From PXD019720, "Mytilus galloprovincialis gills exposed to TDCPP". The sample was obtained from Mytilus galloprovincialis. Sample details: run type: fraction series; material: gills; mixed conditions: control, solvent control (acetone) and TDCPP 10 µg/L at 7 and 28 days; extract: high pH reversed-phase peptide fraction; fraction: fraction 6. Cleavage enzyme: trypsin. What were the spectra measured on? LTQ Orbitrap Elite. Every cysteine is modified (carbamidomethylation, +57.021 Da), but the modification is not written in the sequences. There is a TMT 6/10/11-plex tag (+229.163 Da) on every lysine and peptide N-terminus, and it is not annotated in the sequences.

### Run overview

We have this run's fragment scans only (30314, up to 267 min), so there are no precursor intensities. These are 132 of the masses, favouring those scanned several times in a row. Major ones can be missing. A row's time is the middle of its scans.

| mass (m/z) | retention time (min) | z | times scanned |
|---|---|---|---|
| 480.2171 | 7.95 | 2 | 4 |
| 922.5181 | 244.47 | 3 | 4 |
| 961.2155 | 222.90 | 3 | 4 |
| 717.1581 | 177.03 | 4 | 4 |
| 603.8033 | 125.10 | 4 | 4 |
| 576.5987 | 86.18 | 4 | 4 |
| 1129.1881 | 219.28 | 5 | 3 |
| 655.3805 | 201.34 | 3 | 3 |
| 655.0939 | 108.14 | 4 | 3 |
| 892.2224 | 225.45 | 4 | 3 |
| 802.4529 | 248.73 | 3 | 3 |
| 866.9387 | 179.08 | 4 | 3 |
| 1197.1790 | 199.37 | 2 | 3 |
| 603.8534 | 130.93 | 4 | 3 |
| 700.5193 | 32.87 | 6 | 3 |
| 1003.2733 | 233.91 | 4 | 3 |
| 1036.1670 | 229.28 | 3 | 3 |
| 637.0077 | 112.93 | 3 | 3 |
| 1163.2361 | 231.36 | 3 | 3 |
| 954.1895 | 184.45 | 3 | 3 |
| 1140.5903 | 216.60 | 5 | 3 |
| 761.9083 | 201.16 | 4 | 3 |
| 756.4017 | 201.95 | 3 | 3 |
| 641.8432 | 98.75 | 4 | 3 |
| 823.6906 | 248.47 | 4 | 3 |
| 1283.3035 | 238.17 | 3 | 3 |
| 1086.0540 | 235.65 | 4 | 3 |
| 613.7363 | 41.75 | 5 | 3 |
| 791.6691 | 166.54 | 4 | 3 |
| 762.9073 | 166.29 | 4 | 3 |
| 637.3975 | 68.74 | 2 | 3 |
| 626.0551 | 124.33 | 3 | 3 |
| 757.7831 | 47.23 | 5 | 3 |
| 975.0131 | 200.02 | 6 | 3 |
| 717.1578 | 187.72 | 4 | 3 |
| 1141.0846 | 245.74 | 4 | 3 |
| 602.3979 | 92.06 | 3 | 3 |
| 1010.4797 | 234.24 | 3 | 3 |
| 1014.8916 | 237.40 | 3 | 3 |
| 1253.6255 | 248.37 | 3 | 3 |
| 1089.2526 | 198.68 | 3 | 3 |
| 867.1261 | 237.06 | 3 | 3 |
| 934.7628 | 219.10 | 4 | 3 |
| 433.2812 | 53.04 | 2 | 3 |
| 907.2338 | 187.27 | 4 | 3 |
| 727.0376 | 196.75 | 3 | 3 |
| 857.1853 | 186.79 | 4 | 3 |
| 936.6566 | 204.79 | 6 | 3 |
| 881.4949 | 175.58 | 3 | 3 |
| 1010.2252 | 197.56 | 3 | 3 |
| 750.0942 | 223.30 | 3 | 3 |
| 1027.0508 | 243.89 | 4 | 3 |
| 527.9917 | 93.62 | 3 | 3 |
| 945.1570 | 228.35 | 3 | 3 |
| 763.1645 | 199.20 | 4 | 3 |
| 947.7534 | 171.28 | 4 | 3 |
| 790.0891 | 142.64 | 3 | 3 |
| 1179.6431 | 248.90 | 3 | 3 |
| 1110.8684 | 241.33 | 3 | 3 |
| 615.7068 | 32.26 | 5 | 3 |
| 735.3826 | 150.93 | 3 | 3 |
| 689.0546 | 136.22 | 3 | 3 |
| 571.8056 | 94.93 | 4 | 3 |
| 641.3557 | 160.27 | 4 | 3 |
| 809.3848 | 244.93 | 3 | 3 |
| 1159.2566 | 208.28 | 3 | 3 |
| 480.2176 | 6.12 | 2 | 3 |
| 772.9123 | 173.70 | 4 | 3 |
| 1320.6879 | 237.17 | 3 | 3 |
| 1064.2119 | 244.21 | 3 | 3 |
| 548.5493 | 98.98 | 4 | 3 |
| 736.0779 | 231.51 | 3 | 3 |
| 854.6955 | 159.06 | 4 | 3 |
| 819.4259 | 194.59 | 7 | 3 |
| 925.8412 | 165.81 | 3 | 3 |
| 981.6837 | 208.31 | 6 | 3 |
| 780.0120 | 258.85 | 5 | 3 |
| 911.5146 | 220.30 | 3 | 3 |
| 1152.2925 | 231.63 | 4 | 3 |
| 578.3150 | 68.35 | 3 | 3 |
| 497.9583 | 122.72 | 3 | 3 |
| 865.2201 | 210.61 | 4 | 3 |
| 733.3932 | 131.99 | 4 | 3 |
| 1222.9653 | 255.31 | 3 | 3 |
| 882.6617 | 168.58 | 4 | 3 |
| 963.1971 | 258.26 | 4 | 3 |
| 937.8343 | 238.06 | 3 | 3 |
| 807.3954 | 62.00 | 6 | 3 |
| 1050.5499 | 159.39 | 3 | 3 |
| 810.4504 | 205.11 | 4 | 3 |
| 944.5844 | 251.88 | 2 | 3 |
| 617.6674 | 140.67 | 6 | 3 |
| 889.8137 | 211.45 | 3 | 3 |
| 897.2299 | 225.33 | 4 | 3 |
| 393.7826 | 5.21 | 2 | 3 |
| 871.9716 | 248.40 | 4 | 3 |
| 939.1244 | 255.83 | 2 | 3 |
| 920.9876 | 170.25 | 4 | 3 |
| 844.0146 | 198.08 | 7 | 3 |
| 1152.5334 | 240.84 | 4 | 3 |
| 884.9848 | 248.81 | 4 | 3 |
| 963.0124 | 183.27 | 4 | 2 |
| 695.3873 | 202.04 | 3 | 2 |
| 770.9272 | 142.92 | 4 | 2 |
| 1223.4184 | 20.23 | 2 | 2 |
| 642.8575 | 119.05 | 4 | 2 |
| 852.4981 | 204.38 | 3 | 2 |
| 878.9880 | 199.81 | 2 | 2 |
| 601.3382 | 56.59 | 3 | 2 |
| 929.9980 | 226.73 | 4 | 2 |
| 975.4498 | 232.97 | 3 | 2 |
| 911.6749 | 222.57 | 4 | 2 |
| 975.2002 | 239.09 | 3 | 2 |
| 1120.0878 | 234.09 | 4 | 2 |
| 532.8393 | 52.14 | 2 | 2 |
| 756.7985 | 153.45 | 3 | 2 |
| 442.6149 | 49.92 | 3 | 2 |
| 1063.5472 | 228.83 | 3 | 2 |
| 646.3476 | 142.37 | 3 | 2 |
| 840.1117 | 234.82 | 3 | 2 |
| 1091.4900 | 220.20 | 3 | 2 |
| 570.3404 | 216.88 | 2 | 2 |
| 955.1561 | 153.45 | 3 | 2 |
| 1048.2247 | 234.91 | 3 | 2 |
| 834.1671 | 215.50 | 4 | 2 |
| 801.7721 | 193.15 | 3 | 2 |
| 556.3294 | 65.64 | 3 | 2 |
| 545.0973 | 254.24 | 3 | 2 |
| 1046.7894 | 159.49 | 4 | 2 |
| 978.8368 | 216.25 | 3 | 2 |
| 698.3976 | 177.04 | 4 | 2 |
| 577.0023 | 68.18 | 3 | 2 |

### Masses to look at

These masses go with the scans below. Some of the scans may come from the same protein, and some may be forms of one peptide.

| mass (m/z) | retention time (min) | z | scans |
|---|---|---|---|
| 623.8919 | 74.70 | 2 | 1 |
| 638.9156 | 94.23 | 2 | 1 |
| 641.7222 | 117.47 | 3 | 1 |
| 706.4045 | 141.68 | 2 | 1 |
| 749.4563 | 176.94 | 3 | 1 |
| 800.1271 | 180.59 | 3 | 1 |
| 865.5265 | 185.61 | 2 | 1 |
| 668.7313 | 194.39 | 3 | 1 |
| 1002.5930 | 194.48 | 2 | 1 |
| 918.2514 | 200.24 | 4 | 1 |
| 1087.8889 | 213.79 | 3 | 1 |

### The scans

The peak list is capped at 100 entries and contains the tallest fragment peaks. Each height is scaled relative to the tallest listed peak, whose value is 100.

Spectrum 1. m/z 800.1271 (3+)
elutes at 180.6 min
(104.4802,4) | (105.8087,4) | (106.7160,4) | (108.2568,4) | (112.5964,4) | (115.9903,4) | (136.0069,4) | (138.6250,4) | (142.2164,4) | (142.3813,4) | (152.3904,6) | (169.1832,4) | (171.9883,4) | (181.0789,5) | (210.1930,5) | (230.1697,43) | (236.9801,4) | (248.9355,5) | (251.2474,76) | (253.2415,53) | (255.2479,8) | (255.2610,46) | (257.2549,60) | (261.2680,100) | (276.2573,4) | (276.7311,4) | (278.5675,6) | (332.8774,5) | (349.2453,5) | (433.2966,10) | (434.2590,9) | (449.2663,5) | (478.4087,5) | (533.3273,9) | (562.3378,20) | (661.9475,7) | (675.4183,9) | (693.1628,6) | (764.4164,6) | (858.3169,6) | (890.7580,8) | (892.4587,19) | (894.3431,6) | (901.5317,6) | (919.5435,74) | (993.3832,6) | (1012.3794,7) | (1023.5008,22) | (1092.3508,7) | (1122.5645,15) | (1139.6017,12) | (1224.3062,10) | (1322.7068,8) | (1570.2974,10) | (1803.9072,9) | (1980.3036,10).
What each peak is: 433.2966 -> y2; 562.3378 -> y3; 675.4183 -> y4; 919.5435 -> y6; 434.2590 -> b2; 533.3273 -> b3; 892.4587 -> b6; 1023.5008 -> b7; 1122.5645 -> b8; 901.5317 -> y6-H2O; 349.2453 -> a1; 230.1697 -> tag ion
Possible sequences:
1. FGVTEEMVKPFLEGK [near certain, 99%]

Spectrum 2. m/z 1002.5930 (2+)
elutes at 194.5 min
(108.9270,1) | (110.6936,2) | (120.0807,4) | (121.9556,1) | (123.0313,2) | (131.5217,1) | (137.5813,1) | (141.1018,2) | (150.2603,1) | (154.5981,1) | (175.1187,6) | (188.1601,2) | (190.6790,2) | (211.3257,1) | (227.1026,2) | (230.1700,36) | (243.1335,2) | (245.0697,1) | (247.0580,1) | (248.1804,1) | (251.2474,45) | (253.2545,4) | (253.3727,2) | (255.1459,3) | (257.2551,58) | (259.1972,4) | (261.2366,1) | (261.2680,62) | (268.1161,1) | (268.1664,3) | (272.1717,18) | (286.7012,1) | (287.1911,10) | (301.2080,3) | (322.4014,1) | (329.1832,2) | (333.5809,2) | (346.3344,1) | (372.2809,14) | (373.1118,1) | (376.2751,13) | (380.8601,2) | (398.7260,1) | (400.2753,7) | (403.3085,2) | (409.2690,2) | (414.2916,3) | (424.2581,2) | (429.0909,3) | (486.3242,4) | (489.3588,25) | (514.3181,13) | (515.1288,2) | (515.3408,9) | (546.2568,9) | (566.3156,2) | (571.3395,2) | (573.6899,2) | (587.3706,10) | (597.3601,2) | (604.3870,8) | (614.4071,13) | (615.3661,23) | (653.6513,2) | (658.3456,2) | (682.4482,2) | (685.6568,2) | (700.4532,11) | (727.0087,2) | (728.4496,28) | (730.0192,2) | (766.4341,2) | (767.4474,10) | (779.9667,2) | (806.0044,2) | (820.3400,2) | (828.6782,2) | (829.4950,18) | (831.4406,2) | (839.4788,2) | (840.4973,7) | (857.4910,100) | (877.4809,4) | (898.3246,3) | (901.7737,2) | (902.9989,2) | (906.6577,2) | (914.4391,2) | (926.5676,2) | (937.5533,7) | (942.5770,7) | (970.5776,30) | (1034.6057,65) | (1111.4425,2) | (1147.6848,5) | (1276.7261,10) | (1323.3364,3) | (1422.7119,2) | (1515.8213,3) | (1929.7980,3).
What each peak is: 376.2751 -> y1; 489.3588 -> y2; 604.3870 -> y3; 767.4474 -> y4; 937.5533 -> y6; 1034.6057 -> y7; 1147.6848 -> y8; 1276.7261 -> y9; 287.1911 -> b1; 400.2753 -> b2; 514.3181 -> b3; 615.3661 -> b4; 728.4496 -> b5; 857.4910 -> b6; 970.5776 -> b7; 1515.8213 -> b12; 597.3601 -> b4-H2O; 839.4788 -> b6-H2O; 259.1972 -> a1; 372.2809 -> a2; 486.3242 -> a3; 587.3706 -> a4; 700.4532 -> a5; 829.4950 -> a6; 942.5770 -> a7; 243.1335 -> internal LE; 268.1664 -> internal IPG; 329.1832 -> internal INT; 546.2568 -> internal PGLYD; 230.1700 -> tag ion
Possible sequences:
1. GINTLEIPGLYDLK [near certain, 99%]

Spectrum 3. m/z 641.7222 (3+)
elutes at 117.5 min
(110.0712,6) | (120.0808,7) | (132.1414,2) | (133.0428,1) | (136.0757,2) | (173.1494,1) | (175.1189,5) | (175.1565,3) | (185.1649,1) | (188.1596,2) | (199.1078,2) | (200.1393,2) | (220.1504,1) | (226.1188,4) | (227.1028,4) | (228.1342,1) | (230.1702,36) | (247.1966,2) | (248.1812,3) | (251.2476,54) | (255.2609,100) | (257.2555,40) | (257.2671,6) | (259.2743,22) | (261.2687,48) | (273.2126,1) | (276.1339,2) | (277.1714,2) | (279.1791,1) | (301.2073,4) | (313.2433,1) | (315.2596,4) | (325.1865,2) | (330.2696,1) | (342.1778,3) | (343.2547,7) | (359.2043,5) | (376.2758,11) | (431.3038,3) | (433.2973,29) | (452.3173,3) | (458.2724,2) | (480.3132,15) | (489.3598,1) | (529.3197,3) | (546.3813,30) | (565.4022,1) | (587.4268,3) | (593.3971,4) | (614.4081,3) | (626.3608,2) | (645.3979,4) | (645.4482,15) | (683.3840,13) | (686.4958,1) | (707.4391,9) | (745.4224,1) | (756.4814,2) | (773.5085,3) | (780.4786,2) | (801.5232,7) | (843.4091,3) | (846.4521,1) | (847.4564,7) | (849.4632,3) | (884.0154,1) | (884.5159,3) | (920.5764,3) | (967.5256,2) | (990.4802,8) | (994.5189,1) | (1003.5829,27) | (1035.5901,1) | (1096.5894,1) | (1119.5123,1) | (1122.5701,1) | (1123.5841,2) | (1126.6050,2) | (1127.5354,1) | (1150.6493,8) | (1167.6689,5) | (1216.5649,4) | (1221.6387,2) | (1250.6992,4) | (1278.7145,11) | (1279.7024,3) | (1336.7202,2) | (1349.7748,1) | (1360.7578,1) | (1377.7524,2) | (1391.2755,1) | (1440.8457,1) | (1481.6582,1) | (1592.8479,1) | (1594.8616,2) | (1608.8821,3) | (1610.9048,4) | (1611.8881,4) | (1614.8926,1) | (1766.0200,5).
What each peak is: 376.2758 -> y1; 433.2973 -> y2; 546.3813 -> y3; 645.4482 -> y4; 773.5085 -> y5; 920.5764 -> y6; 1336.7202 -> y10; 587.4268 -> b1; 686.4958 -> b2; 801.5232 -> b3; 1003.5829 -> b5; 1150.6493 -> b6; 1278.7145 -> b7; 756.4814 -> y5-NH3; 1360.7578 -> b8-NH3; 120.0808 -> immonium F; 230.1702 -> tag ion
Possible sequences:
1. KVDSDFQVLGK [near certain, 99%]

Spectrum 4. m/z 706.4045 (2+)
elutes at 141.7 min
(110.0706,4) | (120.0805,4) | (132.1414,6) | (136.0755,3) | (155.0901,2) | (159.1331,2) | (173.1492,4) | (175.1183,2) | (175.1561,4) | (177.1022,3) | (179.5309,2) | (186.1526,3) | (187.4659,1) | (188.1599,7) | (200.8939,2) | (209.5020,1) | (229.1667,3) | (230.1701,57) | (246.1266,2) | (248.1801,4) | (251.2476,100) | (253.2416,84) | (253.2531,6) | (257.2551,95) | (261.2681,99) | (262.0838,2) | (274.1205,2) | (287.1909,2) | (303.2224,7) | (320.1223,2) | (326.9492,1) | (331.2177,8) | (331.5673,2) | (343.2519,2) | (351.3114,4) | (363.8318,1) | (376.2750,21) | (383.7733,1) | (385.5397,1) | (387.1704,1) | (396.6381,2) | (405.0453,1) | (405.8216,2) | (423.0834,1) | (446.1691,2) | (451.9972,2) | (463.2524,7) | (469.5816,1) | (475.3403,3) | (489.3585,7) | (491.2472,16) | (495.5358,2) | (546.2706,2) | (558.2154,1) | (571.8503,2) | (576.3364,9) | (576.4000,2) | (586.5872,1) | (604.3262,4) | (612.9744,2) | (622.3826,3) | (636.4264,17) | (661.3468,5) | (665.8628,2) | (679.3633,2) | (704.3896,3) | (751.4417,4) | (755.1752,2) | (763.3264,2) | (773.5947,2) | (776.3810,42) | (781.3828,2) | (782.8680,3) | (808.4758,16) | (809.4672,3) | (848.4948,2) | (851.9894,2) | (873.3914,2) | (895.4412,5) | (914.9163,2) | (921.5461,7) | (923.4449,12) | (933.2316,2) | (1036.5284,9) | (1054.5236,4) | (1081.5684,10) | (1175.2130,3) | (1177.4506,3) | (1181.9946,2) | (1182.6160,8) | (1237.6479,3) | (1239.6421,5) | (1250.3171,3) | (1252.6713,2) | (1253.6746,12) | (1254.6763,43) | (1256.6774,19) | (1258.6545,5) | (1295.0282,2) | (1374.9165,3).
What each peak is: 376.2750 -> y1; 489.3585 -> y2; 636.4264 -> y3; 808.4758 -> y5; 921.5461 -> y6; 331.2177 -> b1; 491.2472 -> b2; 604.3262 -> b3; 661.3468 -> b4; 776.3810 -> b5; 923.4449 -> b6; 1036.5284 -> b7; 303.2224 -> a1; 463.2524 -> a2; 576.3364 -> a3; 320.1223 -> internal GDF; 446.1691 -> internal CIGD; 120.0805 -> immonium F; 230.1701 -> tag ion
Possible sequences:
1. TCIGDFLK [near certain, 99%]

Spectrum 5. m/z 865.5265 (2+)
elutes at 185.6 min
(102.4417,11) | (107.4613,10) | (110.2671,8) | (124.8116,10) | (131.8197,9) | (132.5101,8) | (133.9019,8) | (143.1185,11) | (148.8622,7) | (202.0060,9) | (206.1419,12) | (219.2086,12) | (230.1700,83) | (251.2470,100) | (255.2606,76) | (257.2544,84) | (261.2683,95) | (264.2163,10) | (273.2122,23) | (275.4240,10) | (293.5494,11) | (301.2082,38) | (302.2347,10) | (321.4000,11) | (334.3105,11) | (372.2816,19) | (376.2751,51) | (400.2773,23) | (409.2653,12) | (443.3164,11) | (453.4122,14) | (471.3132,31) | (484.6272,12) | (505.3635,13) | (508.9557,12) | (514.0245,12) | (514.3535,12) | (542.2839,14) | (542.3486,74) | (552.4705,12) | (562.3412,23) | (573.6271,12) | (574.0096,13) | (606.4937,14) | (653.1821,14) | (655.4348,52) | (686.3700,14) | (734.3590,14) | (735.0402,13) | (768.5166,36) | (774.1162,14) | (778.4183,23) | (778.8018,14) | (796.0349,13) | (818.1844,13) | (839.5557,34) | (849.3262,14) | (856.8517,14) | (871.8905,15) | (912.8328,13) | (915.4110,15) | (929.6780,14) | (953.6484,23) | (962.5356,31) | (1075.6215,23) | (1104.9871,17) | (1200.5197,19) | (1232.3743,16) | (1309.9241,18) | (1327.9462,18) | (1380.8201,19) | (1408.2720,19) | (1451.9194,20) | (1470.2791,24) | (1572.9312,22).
What each peak is: 376.2751 -> y1; 562.3412 -> y3; 778.4183 -> y5; 962.5356 -> y7; 1075.6215 -> y8; 301.2082 -> b1; 400.2773 -> b2; 471.3132 -> b3; 542.3486 -> b4; 655.4348 -> b5; 768.5166 -> b6; 839.5557 -> b7; 273.2122 -> a1; 372.2816 -> a2; 443.3164 -> a3; 514.3535 -> a4; 230.1700 -> tag ion
Possible sequences:
1. AVAALLAITDADK [near certain, 99%]

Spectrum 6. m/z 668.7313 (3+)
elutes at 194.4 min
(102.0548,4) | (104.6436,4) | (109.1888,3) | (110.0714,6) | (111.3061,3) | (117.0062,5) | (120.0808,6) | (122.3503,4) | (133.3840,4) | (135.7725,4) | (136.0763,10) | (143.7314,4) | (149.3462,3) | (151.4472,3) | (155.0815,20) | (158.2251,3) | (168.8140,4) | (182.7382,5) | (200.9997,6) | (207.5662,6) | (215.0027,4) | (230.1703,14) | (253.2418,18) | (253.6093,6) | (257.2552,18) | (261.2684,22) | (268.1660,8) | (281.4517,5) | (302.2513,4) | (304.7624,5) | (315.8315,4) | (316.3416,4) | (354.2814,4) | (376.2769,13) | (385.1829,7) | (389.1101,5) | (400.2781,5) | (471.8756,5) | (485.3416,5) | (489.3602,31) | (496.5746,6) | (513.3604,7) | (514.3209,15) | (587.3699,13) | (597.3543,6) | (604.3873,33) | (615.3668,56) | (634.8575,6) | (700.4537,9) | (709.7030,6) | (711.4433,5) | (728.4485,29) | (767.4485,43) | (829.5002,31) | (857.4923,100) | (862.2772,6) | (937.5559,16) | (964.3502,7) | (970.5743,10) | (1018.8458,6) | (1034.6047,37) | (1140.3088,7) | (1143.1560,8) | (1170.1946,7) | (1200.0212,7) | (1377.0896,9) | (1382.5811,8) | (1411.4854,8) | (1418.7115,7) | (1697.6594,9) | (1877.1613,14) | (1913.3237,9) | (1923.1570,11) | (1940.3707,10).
Same neutral mass as scan 2, in a different charge state and at about the same time. Shared peaks include scan 2's b6, b7, y1, y2, y3, y4, y6 and y7.
What each peak is: 376.2769 -> y1; 489.3602 -> y2; 604.3873 -> y3; 767.4485 -> y4; 937.5559 -> y6; 1034.6047 -> y7; 400.2781 -> b2; 514.3209 -> b3; 615.3668 -> b4; 728.4485 -> b5; 857.4923 -> b6; 970.5743 -> b7; 587.3699 -> y3-NH3; 597.3543 -> b4-H2O; 700.4537 -> a5; 829.5002 -> a6; 155.0815 -> internal PG; 268.1660 -> internal IPG; 102.0548 -> immonium E; 136.0763 -> immonium Y; 230.1703 -> tag ion
Possible sequences:
1. GINTLEIPGLYDLK [near certain, 99%]

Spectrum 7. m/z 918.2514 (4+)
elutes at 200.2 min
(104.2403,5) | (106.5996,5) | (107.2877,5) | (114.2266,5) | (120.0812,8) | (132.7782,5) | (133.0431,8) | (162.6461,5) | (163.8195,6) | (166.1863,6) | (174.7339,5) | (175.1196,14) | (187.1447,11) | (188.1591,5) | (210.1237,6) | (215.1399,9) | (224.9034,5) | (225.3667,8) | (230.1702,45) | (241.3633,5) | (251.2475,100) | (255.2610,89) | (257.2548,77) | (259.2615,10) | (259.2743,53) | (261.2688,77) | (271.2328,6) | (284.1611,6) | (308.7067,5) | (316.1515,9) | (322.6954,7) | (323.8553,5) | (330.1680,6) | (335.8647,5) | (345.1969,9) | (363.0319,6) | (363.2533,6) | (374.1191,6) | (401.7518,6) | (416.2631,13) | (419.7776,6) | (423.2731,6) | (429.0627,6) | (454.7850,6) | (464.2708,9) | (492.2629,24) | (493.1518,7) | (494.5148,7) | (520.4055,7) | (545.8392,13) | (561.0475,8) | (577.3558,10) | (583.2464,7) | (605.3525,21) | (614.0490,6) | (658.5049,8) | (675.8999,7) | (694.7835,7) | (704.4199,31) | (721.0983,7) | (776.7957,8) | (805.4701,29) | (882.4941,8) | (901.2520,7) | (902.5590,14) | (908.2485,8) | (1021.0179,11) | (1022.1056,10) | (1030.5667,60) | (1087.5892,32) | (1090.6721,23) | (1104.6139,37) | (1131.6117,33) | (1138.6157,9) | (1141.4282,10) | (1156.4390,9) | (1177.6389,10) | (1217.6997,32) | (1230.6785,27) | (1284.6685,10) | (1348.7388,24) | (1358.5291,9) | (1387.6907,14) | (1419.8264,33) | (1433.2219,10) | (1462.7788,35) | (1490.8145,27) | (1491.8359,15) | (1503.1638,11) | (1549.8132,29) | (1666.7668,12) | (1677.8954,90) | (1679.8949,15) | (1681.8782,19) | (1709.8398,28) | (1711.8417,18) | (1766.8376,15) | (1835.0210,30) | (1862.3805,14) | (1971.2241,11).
What each peak is: 175.1196 -> y1; 416.2631 -> y3; 902.5590 -> y5; 1104.6139 -> y7; 1217.6997 -> y8; 1348.7388 -> y9; 1462.7788 -> y10; 1549.8132 -> y11; 1709.8398 -> y12; 1090.6721 -> b5; 545.8392 -> b5²⁺; 1419.8264 -> b8; 1087.5892 -> y7-NH3; 658.5049 -> a2; 120.0812 -> immonium F; 133.0431 -> immonium C(cam); 230.1702 -> tag ion
Possible sequences:
1. VKEFQVETIVDTLCSNMISDKEQLR [very likely, 90%]

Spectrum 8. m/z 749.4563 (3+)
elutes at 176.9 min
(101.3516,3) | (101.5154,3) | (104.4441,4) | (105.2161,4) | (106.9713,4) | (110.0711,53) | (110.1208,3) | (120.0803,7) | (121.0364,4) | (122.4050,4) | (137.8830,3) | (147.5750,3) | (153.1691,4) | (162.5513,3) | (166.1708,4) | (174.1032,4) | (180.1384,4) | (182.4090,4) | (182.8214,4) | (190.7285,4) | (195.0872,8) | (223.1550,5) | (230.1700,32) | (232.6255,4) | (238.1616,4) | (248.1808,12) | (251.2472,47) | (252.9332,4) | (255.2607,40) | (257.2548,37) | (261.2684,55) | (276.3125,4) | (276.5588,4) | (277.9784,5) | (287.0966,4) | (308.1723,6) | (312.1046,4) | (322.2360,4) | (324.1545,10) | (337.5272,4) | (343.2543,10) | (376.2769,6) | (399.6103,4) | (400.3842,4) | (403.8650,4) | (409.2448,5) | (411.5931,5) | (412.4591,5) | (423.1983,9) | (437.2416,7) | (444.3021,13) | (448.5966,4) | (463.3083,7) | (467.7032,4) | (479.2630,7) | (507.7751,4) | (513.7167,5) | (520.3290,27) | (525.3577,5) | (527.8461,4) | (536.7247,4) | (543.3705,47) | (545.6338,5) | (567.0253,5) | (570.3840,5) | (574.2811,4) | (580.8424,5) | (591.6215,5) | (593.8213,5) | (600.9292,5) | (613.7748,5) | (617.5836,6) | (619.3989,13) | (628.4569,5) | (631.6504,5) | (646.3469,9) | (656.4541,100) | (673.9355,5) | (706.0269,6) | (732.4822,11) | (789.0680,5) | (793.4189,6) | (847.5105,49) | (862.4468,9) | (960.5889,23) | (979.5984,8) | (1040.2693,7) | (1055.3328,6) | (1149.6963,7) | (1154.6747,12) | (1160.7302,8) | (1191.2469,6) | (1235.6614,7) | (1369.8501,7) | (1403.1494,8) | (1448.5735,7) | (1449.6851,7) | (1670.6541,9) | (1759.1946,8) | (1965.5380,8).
What each peak is: 376.2769 -> y1; 463.3083 -> y2; 520.3290 -> y3; 619.3989 -> y4; 732.4822 -> y5; 847.5105 -> y6; 960.5889 -> y7; 1154.6747 -> y9; 343.2543 -> b1; 444.3021 -> b2; 543.3705 -> b3; 656.4541 -> b4; 979.5984 -> b7; 223.1550 -> y2-H2O²⁺; 525.3577 -> b3-H2O; 628.4569 -> a4; 308.1723 -> internal IGH; 324.1545 -> internal PPE; 423.1983 -> internal GHLD; 437.2416 -> internal LPPE; 479.2630 -> internal HLDL; 110.0711 -> immonium H; 230.1700 -> tag ion
Possible sequences:
1. LTVLPPEIGHLDLVGSK [near certain, 99%]

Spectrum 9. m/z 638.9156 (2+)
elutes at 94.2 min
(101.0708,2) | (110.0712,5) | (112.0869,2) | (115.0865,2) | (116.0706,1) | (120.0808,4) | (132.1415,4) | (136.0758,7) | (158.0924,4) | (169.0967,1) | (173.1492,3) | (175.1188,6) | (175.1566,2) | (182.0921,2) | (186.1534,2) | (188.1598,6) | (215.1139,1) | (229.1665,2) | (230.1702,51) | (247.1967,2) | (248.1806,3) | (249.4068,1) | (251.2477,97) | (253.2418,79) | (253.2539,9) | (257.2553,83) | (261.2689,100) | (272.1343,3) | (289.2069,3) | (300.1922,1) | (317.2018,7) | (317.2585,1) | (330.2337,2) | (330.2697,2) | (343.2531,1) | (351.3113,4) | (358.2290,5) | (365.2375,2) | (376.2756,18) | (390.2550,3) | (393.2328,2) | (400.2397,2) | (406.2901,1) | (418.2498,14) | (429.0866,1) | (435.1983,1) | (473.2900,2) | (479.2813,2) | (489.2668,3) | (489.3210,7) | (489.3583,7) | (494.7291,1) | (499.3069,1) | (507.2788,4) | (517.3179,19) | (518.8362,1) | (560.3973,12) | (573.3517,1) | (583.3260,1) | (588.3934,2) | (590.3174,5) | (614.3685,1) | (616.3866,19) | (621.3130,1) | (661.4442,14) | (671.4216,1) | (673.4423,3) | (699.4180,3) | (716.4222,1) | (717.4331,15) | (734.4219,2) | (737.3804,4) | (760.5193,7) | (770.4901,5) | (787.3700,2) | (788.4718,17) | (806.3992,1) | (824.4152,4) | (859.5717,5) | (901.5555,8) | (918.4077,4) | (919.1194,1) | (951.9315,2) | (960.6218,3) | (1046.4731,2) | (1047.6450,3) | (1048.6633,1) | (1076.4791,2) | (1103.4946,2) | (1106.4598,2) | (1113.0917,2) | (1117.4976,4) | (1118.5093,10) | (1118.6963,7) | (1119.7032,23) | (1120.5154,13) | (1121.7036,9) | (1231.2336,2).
What each peak is: 376.2756 -> y1; 489.3583 -> y2; 560.3973 -> y3; 661.4442 -> y4; 760.5193 -> y5; 960.6218 -> y7; 317.2018 -> b1; 418.2498 -> b2; 517.3179 -> b3; 616.3866 -> b4; 717.4331 -> b5; 788.4718 -> b6; 901.5555 -> b7; 400.2397 -> b2-H2O; 499.3069 -> b3-H2O; 699.4180 -> b5-H2O; 289.2069 -> a1; 390.2550 -> a2; 489.3210 -> a3; 588.3934 -> a4; 300.1922 -> internal TVV; 230.1702 -> tag ion
Possible sequences:
1. STVVTAIK [near certain, 99%]

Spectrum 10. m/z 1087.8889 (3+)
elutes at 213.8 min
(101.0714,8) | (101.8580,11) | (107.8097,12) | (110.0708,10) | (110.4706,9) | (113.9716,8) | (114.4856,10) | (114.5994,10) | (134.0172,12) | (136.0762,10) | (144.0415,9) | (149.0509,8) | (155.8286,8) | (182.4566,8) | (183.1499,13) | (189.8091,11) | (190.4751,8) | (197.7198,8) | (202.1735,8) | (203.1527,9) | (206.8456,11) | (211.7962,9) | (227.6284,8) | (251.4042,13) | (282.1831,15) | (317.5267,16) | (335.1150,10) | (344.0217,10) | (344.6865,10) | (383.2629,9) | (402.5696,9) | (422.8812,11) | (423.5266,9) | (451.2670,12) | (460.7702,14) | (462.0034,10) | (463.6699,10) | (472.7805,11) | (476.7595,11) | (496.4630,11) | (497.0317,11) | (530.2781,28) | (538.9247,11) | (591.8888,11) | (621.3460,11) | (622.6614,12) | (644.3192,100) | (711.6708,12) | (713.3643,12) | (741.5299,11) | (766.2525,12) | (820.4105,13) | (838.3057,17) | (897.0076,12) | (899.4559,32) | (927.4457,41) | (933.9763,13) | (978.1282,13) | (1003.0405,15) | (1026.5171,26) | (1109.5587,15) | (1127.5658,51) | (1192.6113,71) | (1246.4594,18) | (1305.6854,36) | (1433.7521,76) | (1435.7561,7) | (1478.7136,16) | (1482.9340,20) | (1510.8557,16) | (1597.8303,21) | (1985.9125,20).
What each peak is: 451.2670 -> y3; 713.3643 -> y5; 1192.6113 -> y10; 1305.6854 -> y11; 1433.7521 -> y12; 530.2781 -> b3; 644.3192 -> b4; 927.4457 -> b6; 1026.5171 -> b7; 1127.5658 -> b8; 1109.5587 -> b8-H2O; 1478.7136 -> b24-H2O²⁺; 899.4559 -> a6; 282.1831 -> internal PIA; 101.0714 -> immonium Q; 110.0708 -> immonium H; 136.0762 -> immonium Y
Possible sequences:
1. GENNPWVTPIAEQYQLGVSHVFDYIR [very likely, 90%]

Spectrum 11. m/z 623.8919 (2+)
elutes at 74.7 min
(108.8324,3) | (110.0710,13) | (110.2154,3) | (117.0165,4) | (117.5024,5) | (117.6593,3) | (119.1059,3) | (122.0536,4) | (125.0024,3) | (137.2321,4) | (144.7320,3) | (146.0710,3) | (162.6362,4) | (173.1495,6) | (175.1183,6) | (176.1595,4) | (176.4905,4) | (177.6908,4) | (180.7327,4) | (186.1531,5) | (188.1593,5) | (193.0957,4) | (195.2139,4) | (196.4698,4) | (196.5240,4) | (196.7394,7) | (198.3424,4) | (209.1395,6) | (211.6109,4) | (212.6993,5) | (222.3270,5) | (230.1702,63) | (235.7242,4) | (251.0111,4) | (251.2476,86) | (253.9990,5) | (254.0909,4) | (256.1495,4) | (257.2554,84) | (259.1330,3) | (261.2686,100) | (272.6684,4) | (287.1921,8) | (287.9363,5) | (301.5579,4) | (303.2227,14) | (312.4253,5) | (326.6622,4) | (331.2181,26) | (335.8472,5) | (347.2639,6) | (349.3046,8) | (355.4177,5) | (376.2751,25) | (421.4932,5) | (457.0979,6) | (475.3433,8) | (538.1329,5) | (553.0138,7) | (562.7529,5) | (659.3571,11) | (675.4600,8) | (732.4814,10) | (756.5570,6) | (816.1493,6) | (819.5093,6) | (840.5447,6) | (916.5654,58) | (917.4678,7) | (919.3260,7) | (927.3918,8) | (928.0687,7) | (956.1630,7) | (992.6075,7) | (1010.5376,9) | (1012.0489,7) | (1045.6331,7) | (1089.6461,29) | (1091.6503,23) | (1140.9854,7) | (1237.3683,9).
What each peak is: 376.2751 -> y1; 475.3433 -> y2; 675.4600 -> y4; 732.4814 -> y5; 819.5093 -> y6; 916.5654 -> y7; 331.2181 -> b1; 659.3571 -> b5; 303.2227 -> a1; 230.1702 -> tag ion
Possible sequences:
1. TPSGSIVK [near certain, 99%]

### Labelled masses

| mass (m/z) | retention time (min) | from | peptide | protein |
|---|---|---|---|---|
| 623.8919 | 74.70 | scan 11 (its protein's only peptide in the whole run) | TPSGSIVK | Phospholipid-transporting ATPase (A0A8B6BRC8) (rests on one peptide) |
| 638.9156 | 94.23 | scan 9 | STVVTAIK | Cullin-associated NEDD8-dissociated protein 1 (A0A8B6GZC3) |
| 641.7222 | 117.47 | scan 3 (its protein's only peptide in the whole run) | KVDSDFQVLGK | Uncharacterized protein (A0A8B6HBR4) (rests on one peptide) |
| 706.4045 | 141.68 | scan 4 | TCIGDFLK | Cullin-associated NEDD8-dissociated protein 1 (A0A8B6GZC3) |
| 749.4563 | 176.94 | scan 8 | LTVLPPEIGHLDLVGSK | Disease resistance R13L4/SHOC-2-like LRR domain-containing protein (A0A8B6FMJ2) |
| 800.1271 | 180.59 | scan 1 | FGVTEEMVKPFLEGK | Arachidonate 5-lipoxygenase (A0A8B6CA31) |
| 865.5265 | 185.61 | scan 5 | AVAALLAITDADK | Cullin-associated NEDD8-dissociated protein 1 (A0A8B6GZC3) |
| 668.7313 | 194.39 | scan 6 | GINTLEIPGLYDLK | Disease resistance R13L4/SHOC-2-like LRR domain-containing protein (A0A8B6FMJ2) |
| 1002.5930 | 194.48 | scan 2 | GINTLEIPGLYDLK | Disease resistance R13L4/SHOC-2-like LRR domain-containing protein (A0A8B6FMJ2) |
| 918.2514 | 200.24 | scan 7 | VKEFQVETIVDTLCSNMISDKEQLR | Cullin-associated NEDD8-dissociated protein 1 (A0A8B6GZC3) |
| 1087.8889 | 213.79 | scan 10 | GENNPWVTPIAEQYQLGVSHVFDYIR | Disease resistance R13L4/SHOC-2-like LRR domain-containing protein (A0A8B6FMJ2) |

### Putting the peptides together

- Scans 2, 6, 8 and 10: 3 peptides of Disease resistance R13L4/SHOC-2-like LRR domain-containing protein (MGAL_10B073319, A0A8B6FMJ2). These scans cover residues 26-39, 191-207 and 212-237 of its 270 residues.
- Scans 4, 5, 7 and 9: 4 peptides of Cullin-associated NEDD8-dissociated protein 1 (MGAL_10B048999, A0A8B6GZC3). These scans cover residues 33-57, 954-961, 977-984 and 1150-1162 of its 1203 residues.